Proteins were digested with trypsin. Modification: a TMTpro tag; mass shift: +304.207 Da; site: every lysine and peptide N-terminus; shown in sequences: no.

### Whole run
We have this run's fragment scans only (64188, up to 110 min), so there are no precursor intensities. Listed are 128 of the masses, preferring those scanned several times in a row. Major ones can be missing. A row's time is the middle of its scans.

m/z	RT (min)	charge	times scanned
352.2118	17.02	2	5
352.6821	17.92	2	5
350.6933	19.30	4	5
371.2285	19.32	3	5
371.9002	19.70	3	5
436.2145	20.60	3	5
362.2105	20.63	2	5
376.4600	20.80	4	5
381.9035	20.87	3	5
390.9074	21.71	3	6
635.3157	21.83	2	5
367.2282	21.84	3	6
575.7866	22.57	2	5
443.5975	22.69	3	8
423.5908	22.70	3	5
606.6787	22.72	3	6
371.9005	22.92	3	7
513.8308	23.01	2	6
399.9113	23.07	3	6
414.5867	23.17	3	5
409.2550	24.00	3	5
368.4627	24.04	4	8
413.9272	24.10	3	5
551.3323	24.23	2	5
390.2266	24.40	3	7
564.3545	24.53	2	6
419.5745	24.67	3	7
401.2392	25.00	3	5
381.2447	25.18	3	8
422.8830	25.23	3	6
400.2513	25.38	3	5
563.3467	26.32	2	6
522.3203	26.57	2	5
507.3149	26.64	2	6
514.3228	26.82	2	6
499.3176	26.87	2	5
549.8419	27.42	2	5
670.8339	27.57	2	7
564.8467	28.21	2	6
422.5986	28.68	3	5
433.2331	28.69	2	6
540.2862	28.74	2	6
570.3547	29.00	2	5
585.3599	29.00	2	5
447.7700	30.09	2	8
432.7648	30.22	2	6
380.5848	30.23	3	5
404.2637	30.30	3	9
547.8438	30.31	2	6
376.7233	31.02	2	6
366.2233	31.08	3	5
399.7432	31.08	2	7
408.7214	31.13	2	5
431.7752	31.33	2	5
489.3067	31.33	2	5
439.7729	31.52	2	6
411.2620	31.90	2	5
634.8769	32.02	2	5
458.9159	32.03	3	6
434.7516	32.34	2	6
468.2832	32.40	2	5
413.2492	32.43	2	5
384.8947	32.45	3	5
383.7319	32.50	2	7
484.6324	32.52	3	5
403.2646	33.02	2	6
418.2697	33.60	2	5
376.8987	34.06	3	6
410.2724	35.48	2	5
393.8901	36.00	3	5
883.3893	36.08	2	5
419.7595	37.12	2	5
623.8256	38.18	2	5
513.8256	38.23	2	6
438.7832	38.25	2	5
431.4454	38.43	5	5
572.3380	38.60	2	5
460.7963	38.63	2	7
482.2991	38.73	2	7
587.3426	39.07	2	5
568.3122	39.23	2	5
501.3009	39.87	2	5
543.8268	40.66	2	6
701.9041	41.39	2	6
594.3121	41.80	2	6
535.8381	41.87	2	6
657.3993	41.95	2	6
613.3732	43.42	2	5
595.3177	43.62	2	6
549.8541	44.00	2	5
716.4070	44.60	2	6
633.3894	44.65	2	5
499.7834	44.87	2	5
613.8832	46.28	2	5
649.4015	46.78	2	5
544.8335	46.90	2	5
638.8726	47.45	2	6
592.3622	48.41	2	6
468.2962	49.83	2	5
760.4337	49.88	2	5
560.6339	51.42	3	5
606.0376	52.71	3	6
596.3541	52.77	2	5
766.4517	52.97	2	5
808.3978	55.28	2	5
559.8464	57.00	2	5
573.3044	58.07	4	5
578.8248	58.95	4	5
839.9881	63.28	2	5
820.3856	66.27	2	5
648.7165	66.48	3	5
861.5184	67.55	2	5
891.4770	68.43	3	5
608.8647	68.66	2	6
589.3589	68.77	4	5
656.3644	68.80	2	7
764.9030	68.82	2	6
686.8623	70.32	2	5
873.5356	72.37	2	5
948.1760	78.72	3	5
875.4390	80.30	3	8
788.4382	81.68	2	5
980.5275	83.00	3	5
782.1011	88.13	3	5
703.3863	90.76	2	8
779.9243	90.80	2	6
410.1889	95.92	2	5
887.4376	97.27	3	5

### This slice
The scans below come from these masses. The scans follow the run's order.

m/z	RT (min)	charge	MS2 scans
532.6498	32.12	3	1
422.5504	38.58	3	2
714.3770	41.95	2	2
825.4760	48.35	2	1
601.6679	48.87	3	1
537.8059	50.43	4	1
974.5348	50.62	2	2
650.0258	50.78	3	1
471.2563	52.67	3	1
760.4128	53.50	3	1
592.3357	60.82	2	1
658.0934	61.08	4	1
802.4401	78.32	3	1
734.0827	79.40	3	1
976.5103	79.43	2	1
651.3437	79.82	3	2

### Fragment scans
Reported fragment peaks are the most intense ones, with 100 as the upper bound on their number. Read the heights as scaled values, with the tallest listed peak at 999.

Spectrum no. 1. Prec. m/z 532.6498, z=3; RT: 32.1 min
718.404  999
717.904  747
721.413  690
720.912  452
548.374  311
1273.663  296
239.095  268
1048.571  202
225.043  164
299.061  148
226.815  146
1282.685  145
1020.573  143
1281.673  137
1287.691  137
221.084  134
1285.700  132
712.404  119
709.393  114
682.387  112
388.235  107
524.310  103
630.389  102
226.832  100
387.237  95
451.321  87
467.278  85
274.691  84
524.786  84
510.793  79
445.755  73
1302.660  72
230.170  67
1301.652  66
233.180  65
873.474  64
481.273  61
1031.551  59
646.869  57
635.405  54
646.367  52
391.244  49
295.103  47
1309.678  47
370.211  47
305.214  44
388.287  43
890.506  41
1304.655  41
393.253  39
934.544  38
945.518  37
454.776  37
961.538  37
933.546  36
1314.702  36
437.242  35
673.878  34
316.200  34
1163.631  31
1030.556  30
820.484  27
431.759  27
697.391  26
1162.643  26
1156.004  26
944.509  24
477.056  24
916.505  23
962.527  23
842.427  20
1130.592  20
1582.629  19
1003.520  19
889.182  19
Putative peptide: SRVENASPK 99%
Labelled peaks: 451.321 -> y1, 548.374 -> y2, 274.691 -> y2^2, 635.405 -> y3, 820.484 -> y5, 890.506 -> b5, 445.755 -> b5^2, 961.538 -> b6, 481.273 -> b6^2, 1048.571 -> b7, 524.786 -> b7^2, 630.389 -> b3-NH3, 873.474 -> b5-NH3, 437.242 -> b5-NH3^2, 944.509 -> b6-NH3, 1030.556 -> b7-H2O, 1031.551 -> b7-NH3, 933.546 -> a6, 1020.573 -> a7, 305.214 -> intact tag, 934.544 -> a6 isotope

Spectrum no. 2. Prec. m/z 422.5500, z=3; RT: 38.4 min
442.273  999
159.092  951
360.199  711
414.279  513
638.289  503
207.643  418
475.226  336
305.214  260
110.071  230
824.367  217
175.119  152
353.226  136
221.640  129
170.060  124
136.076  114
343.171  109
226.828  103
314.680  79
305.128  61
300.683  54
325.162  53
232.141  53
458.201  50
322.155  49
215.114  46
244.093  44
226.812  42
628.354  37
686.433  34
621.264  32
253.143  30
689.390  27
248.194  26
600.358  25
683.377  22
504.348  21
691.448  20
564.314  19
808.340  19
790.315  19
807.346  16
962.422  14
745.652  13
Putative peptide: HWYDQGR 99%
Labelled peaks: 175.119 -> y1, 232.141 -> y2, 360.199 -> y3, 475.226 -> y4, 638.289 -> y5, 824.367 -> y6, 442.273 -> b1, 221.640 -> b1^2, 628.354 -> b2, 314.680 -> b2^2, 215.114 -> y2-NH3, 343.171 -> y3-NH3, 458.201 -> y4-NH3, 621.264 -> y5-NH3, 807.346 -> y6-NH3, 414.279 -> a1, 600.358 -> a2, 244.093 -> DQ internal, 110.071 -> imm H, 136.076 -> imm Y, 159.092 -> imm W, 305.214 -> intact tag

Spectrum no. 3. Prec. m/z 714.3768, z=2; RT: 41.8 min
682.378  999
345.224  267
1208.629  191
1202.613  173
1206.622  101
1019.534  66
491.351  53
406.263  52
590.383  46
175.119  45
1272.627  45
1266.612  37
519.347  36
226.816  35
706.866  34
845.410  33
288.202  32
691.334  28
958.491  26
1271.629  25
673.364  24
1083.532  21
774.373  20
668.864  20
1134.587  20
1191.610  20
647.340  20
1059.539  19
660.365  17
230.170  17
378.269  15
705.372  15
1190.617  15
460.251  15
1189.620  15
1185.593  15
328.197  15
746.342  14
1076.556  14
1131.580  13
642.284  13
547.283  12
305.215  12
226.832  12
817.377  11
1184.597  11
Putative peptide: TIAM(+15.99)GSSDGLR 99%
Labelled peaks: 175.119 -> y1, 288.202 -> y2, 345.224 -> y3, 460.251 -> y4, 547.283 -> y5, 691.334 -> y7, 406.263 -> b1, 519.347 -> b2, 590.383 -> b3, 1083.532 -> b8, 328.197 -> y3-NH3, 774.373 -> y8-CH4SO, 845.410 -> y9-CH4SO, 958.491 -> y10-CH4SO, 1019.534 -> b8-CH4SO, 1076.556 -> b9-CH4SO, 378.269 -> a1, 491.351 -> a2, 682.378 -> precursor-CH4SO^2, 705.372 -> precursor-H2O^2, 305.215 -> intact tag

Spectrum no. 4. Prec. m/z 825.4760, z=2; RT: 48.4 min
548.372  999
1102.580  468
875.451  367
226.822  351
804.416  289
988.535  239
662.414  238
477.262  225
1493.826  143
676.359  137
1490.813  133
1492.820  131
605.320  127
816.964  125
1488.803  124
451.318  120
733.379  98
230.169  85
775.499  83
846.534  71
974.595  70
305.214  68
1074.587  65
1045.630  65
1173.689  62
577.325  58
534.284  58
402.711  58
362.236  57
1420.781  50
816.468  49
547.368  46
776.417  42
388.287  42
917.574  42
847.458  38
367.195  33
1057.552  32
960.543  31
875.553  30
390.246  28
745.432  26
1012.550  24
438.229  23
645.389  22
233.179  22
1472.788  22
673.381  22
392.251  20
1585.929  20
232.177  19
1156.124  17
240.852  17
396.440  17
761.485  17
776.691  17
Putative peptide: GDGAAGAALNPK 99%
Labelled peaks: 451.318 -> y1, 548.372 -> y2, 662.414 -> y3, 775.499 -> y4, 846.534 -> y5, 917.574 -> y6, 974.595 -> y7, 1045.630 -> y8, 1173.689 -> y10, 362.236 -> b1, 477.262 -> b2, 534.284 -> b3, 605.320 -> b4, 676.359 -> b5, 733.379 -> b6, 804.416 -> b7, 875.451 -> b8, 988.535 -> b9, 1102.580 -> b10, 645.389 -> y3-NH3, 577.325 -> a4, 776.417 -> a7, 847.458 -> a8, 960.543 -> a9, 1074.587 -> a10, 816.468 -> precursor-H2O^2, 816.964 -> precursor-NH3^2, 305.214 -> intact tag

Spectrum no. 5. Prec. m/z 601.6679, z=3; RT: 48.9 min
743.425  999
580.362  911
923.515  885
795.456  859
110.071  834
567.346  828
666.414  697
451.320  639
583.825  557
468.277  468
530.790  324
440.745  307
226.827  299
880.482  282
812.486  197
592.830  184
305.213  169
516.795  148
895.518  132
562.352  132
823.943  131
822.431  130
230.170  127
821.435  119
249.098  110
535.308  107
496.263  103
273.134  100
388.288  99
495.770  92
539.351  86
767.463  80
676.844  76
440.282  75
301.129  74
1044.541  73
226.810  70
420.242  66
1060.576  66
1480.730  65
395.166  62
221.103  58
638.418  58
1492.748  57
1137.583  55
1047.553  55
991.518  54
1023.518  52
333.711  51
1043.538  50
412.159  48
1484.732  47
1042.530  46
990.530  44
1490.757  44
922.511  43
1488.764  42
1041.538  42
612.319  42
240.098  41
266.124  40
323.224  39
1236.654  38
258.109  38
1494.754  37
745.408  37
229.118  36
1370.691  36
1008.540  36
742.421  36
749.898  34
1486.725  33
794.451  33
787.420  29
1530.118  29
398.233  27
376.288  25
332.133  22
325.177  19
Putative peptide: YVVEQHYEK 99%
Labelled peaks: 451.320 -> y1, 580.362 -> y2, 743.425 -> y3, 880.482 -> y4, 440.745 -> y4^2, 1008.540 -> y5, 1137.583 -> y6, 1236.654 -> y7, 468.277 -> b1, 567.346 -> b2, 666.414 -> b3, 795.456 -> b4, 923.515 -> b5, 1060.576 -> b6, 530.790 -> b6^2, 612.319 -> b7^2, 676.844 -> b8^2, 562.352 -> y2-H2O, 990.530 -> y5-H2O, 991.518 -> y5-NH3, 495.770 -> y5-H2O^2, 496.263 -> y5-NH3^2, 1043.538 -> b6-NH3, 440.282 -> a1, 539.351 -> a2, 638.418 -> a3, 767.463 -> a4, 895.518 -> a5, 229.118 -> VE internal, 240.098 -> EQ-H2O internal, 258.109 -> EQ internal, 266.124 -> QH internal, 273.134 -> HY-CO internal, 301.129 -> HY internal, 395.166 -> EQH internal, 110.071 -> imm H, 305.213 -> intact tag

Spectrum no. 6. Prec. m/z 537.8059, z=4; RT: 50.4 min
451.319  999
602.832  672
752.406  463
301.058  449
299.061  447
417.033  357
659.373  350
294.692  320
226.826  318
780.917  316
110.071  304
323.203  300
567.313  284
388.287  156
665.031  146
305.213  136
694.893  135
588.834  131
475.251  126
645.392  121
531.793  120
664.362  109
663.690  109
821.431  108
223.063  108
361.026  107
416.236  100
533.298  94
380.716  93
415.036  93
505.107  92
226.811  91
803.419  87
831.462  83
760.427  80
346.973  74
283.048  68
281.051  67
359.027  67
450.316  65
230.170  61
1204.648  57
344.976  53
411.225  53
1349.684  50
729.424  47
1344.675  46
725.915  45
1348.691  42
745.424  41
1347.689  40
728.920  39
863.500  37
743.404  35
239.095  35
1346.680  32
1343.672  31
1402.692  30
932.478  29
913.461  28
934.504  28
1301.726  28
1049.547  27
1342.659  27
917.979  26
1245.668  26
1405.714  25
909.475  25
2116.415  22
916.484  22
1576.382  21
Putative peptide: STGRDQLAAIADGHK 99%
Labelled peaks: 451.319 -> y1, 294.692 -> y2^2, 645.392 -> y3, 323.203 -> y3^2, 760.427 -> y4, 380.716 -> y4^2, 831.462 -> y5, 416.236 -> y5^2, 411.225 -> b5^2, 475.251 -> b6^2, 531.793 -> b7^2, 567.313 -> b8^2, 1204.648 -> b9, 602.832 -> b9^2, 659.373 -> b10^2, 694.893 -> b11^2, 752.406 -> b12^2, 780.917 -> b13^2, 743.404 -> y4-NH3, 932.478 -> b6-NH3, 533.298 -> precursor-H2O^4, 110.071 -> imm H, 305.213 -> intact tag

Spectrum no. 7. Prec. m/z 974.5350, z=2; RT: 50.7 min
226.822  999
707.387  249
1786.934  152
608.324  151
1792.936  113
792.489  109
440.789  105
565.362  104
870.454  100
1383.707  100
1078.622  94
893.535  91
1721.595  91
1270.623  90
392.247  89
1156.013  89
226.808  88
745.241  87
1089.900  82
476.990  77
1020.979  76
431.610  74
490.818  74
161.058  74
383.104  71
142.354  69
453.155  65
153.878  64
Putative peptide: SSEVYGQTNIGGK 99%
Labelled peaks: 565.362 -> y3, 792.489 -> y5, 893.535 -> y6, 1078.622 -> y8, 392.247 -> b1, 608.324 -> b3, 707.387 -> b4, 870.454 -> b5, 1270.623 -> b9, 1383.707 -> b10

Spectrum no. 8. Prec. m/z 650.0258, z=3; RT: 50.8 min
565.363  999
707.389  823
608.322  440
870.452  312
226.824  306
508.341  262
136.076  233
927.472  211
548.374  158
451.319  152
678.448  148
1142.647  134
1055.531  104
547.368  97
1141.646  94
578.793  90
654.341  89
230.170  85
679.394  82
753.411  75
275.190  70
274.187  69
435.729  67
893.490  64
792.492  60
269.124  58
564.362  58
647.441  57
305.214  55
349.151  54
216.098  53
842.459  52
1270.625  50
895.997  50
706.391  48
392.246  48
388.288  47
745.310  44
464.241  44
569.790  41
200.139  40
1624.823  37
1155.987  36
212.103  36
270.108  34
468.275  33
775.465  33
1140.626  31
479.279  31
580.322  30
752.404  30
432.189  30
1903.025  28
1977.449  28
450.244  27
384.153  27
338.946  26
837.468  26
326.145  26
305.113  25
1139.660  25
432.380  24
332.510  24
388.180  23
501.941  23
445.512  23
Same neutral mass as scan 7, in a different charge state and at about the same time. Recurring here: scan 7's b1, b3, b4, b5, b9, y3 and y5.
Putative peptide: SSEVYGQTNIGGK 99%
Labelled peaks: 451.319 -> y1, 508.341 -> y2, 565.363 -> y3, 678.448 -> y4, 792.492 -> y5, 392.246 -> b1, 479.279 -> b2, 608.322 -> b3, 707.389 -> b4, 870.452 -> b5, 927.472 -> b6, 1055.531 -> b7, 1270.625 -> b9, 775.465 -> y5-NH3, 580.322 -> a3, 679.394 -> a4, 842.459 -> a5, 216.098 -> TN internal, 349.151 -> YGQ internal, 136.076 -> imm Y, 305.214 -> intact tag

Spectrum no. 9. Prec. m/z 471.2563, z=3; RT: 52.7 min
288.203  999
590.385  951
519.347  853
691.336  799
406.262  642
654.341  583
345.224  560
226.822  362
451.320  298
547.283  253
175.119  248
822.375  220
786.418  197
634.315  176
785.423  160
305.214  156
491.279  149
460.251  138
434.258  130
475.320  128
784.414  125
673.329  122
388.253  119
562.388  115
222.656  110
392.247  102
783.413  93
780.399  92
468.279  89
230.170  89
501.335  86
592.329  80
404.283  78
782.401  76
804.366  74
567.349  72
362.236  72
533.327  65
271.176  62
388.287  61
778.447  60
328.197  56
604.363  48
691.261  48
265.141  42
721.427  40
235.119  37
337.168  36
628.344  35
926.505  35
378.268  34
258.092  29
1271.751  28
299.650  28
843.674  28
Against scan 3, this peptide measures about 15.99 Da lighter. The peaks in common include scan 3's b2, b3, y1, y2, y3, y4, y5 and y7.
Putative peptide: TIAMGSSDGLR 99%
Labelled peaks: 175.119 -> y1, 288.203 -> y2, 345.224 -> y3, 460.251 -> y4, 547.283 -> y5, 634.315 -> y6, 691.336 -> y7, 822.375 -> y8, 406.262 -> b1, 519.347 -> b2, 590.385 -> b3, 721.427 -> b4, 778.447 -> b5, 271.176 -> y2-NH3, 328.197 -> y3-NH3, 265.141 -> y5-H2O^2, 673.329 -> y7-H2O, 337.168 -> y7-H2O^2, 804.366 -> y8-H2O, 501.335 -> b2-H2O, 378.268 -> a1, 562.388 -> a3, 305.214 -> intact tag

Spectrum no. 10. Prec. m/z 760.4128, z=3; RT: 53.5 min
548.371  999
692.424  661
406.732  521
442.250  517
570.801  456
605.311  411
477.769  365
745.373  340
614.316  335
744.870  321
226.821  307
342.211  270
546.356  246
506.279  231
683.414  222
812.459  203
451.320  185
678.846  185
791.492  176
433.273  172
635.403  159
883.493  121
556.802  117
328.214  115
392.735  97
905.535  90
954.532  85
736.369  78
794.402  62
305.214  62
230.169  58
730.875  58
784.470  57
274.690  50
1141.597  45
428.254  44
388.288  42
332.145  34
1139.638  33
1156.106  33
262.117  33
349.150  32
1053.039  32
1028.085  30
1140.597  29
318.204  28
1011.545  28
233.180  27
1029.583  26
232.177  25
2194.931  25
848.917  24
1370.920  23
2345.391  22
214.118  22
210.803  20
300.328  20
Putative peptide: QIHEAAGESFNVGSPK 99%
Labelled peaks: 451.320 -> y1, 548.371 -> y2, 274.690 -> y2^2, 635.403 -> y3, 318.204 -> y3^2, 692.424 -> y4, 791.492 -> y5, 905.535 -> y6, 1139.638 -> y8, 433.273 -> b1, 546.356 -> b2, 683.414 -> b3, 342.211 -> b3^2, 812.459 -> b4, 406.732 -> b4^2, 883.493 -> b5, 442.250 -> b5^2, 954.532 -> b6, 477.769 -> b6^2, 1011.545 -> b7, 506.279 -> b7^2, 1140.597 -> b8, 570.801 -> b8^2, 614.316 -> b9^2, 744.870 -> b11^2, 794.402 -> b12^2, 605.311 -> b9-H2O^2, 678.846 -> b10-H2O^2, 214.118 -> NV internal, 262.117 -> FN internal, 349.150 -> SFN internal, 305.214 -> intact tag, 745.373 -> b11^2 isotope

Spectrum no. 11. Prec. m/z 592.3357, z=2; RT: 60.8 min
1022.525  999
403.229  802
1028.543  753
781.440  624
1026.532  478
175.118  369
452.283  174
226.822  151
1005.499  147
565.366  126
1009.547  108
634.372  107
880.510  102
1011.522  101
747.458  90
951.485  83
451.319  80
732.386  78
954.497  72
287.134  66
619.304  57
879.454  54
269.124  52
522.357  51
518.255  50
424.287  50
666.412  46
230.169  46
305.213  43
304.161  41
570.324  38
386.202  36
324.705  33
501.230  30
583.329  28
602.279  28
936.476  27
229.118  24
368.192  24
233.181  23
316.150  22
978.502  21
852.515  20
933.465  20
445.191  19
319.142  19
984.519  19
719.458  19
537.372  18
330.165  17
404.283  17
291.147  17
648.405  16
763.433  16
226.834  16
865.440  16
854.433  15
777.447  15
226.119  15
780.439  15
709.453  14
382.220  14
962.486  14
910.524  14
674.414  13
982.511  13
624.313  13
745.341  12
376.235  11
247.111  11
Putative peptide: FITDVER 99%
Labelled peaks: 175.118 -> y1, 304.161 -> y2, 403.229 -> y3, 518.255 -> y4, 619.304 -> y5, 732.386 -> y6, 452.283 -> b1, 565.366 -> b2, 666.412 -> b3, 781.440 -> b4, 880.510 -> b5, 1009.547 -> b6, 287.134 -> y2-NH3, 386.202 -> y3-NH3, 501.230 -> y4-NH3, 602.279 -> y5-NH3, 648.405 -> b3-H2O, 763.433 -> b4-H2O, 424.287 -> a1, 537.372 -> a2, 852.515 -> a5, 583.329 -> precursor-H2O^2, 229.118 -> VE internal, 316.150 -> TDV internal, 330.165 -> ITD internal, 445.191 -> TDVE internal, 305.213 -> intact tag

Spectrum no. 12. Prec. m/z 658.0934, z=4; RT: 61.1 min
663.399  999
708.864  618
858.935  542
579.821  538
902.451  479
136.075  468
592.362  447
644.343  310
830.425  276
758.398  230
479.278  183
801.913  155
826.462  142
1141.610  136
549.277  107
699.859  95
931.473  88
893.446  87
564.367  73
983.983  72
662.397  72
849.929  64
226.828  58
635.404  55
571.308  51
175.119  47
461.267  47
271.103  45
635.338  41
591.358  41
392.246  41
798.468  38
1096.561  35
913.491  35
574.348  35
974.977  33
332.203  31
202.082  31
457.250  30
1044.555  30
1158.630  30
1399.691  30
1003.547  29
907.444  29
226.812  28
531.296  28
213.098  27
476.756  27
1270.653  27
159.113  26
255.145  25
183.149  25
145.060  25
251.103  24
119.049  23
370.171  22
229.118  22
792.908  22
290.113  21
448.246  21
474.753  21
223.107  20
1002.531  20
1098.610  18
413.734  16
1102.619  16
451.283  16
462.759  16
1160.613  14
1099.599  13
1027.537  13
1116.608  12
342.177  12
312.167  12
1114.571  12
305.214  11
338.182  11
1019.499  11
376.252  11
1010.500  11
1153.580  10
Putative peptide: SSLAYSGGSVEEPLSGVRPNYR 99%
Labelled peaks: 175.119 -> y1, 338.182 -> y2, 549.277 -> y4, 474.753 -> y8^2, 531.296 -> y9^2, 1158.630 -> y10, 579.821 -> y10^2, 644.343 -> y11^2, 708.864 -> y12^2, 758.398 -> y13^2, 801.913 -> y14^2, 830.425 -> y15^2, 858.935 -> y16^2, 902.451 -> y17^2, 983.983 -> y18^2, 1019.499 -> y19^2, 392.246 -> b1, 479.278 -> b2, 592.362 -> b3, 663.399 -> b4, 826.462 -> b5, 913.491 -> b6, 1027.537 -> b8, 1114.571 -> b9, 931.473 -> y8-NH3, 1044.555 -> y9-NH3, 1141.610 -> y10-NH3, 571.308 -> y10-NH3^2, 1270.653 -> y11-NH3, 635.338 -> y11-H2O^2, 1399.691 -> y12-NH3, 699.859 -> y12-H2O^2, 792.908 -> y14-H2O^2, 849.929 -> y16-H2O^2, 893.446 -> y17-H2O^2, 974.977 -> y18-H2O^2, 1010.500 -> y19-H2O^2, 461.267 -> b2-H2O, 574.348 -> b3-H2O, 1096.561 -> b9-H2O, 451.283 -> a2, 564.367 -> a3, 635.404 -> a4, 798.468 -> a5, 145.060 -> SG internal, 202.082 -> SGG internal, 223.107 -> YS-CO internal, 229.118 -> VE internal, 251.103 -> YS internal, 136.075 -> imm Y, 305.214 -> intact tag

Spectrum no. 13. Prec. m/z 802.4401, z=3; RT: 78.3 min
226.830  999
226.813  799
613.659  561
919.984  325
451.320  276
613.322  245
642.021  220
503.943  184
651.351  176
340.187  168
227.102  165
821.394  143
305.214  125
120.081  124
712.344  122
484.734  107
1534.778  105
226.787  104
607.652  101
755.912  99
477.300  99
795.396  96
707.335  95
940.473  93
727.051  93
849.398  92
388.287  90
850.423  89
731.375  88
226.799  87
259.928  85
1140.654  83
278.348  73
Putative peptide: no peptide assigned

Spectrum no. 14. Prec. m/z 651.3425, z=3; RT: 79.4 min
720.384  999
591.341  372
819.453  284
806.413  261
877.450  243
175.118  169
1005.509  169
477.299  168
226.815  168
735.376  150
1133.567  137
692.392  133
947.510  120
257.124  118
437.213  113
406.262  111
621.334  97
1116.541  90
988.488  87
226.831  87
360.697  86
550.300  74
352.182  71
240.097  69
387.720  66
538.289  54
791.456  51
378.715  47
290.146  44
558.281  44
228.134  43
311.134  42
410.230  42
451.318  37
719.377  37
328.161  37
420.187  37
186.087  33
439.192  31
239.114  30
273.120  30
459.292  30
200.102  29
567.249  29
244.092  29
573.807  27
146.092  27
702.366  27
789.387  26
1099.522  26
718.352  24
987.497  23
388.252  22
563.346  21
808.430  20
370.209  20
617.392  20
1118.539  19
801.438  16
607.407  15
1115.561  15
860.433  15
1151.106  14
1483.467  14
Putative peptide: TANEVQQAANAIFDR 99%
Labelled peaks: 175.118 -> y1, 290.146 -> y2, 437.213 -> y3, 550.300 -> y4, 621.334 -> y5, 735.376 -> y6, 806.413 -> y7, 877.450 -> y8, 1005.509 -> y9, 1133.567 -> y10, 406.262 -> b1, 477.299 -> b2, 591.341 -> b3, 720.384 -> b4, 819.453 -> b5, 947.510 -> b6, 273.120 -> y2-NH3, 420.187 -> y3-NH3, 718.352 -> y6-NH3, 789.387 -> y7-NH3, 987.497 -> y9-H2O, 988.488 -> y9-NH3, 1115.561 -> y10-H2O, 1116.541 -> y10-NH3, 558.281 -> y10-H2O^2, 459.292 -> b2-H2O, 702.366 -> b4-H2O, 801.438 -> b5-H2O, 563.346 -> a3, 692.392 -> a4, 791.456 -> a5, 186.087 -> AN internal, 200.102 -> QA internal, 228.134 -> VQ internal, 244.092 -> NE internal, 257.124 -> QQ internal, 328.161 -> QQA internal, 370.209 -> ANAI internal

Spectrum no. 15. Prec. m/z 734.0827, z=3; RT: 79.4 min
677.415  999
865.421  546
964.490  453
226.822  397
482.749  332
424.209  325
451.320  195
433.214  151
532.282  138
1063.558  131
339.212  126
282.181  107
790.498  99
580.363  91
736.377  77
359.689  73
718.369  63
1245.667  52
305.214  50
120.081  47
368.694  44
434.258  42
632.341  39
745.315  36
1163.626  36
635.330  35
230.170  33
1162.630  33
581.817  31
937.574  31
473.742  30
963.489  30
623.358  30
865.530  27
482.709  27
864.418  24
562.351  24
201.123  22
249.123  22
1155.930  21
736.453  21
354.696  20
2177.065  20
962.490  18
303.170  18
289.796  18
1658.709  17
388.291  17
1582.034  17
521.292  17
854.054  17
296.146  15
Putative peptide: ESGGTEVVVTFIPEK 99%
Labelled peaks: 451.320 -> y1, 580.363 -> y2, 677.415 -> y3, 339.212 -> y3^2, 790.498 -> y4, 937.574 -> y5, 434.258 -> b1, 521.292 -> b2, 635.330 -> b4, 736.377 -> b5, 865.421 -> b6, 964.490 -> b7, 1063.558 -> b8, 1162.630 -> b9, 562.351 -> y2-H2O, 718.369 -> b5-H2O, 1245.667 -> b10-H2O, 201.123 -> VT internal, 249.123 -> TF internal, 120.081 -> imm F, 305.214 -> intact tag, 1163.626 -> b9 isotope

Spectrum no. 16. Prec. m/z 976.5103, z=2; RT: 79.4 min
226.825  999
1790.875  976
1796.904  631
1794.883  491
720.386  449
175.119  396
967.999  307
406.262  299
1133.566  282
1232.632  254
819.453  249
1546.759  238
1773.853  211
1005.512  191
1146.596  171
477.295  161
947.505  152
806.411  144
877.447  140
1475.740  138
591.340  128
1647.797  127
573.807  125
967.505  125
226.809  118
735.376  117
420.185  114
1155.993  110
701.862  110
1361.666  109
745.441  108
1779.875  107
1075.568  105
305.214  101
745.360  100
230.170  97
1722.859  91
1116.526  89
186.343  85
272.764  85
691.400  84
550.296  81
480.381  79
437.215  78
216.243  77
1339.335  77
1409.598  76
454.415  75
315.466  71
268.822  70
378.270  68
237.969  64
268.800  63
Same neutral mass as scan 14, in a different charge state and at about the same time. The peaks in common include scan 14's y1, y3, y4, y6, y7, y8, y9 and y10.
Putative peptide: TANEVQQAANAIFDR 99%
Labelled peaks: 175.119 -> y1, 437.215 -> y3, 550.296 -> y4, 735.376 -> y6, 806.411 -> y7, 877.447 -> y8, 1005.512 -> y9, 1133.566 -> y10, 1232.632 -> y11, 1361.666 -> y12, 1475.740 -> y13, 1546.759 -> y14, 406.262 -> b1, 477.295 -> b2, 591.340 -> b3, 720.386 -> b4, 819.453 -> b5, 947.505 -> b6, 1075.568 -> b7, 1146.596 -> b8, 420.185 -> y3-NH3, 1116.526 -> y10-NH3, 378.270 -> a1, 967.505 -> precursor-H2O^2, 967.999 -> precursor-NH3^2, 305.214 -> intact tag

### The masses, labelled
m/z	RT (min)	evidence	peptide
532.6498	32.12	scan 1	SRVENASPK
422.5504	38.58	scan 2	HWYDQGR
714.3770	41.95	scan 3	TIAM(+15.99)GSSDGLR
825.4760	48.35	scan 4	GDGAAGAALNPK
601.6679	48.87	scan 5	YVVEQHYEK
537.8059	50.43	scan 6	STGRDQLAAIADGHK
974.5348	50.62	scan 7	SSEVYGQTNIGGK
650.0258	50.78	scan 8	SSEVYGQTNIGGK
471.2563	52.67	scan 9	TIAMGSSDGLR
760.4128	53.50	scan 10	QIHEAAGESFNVGSPK
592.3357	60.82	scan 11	FITDVER
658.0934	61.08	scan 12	SSLAYSGGSVEEPLSGVRPNYR
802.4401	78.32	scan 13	unlabelled
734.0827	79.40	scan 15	ESGGTEVVVTFIPEK
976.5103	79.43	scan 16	TANEVQQAANAIFDR
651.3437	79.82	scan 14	TANEVQQAANAIFDR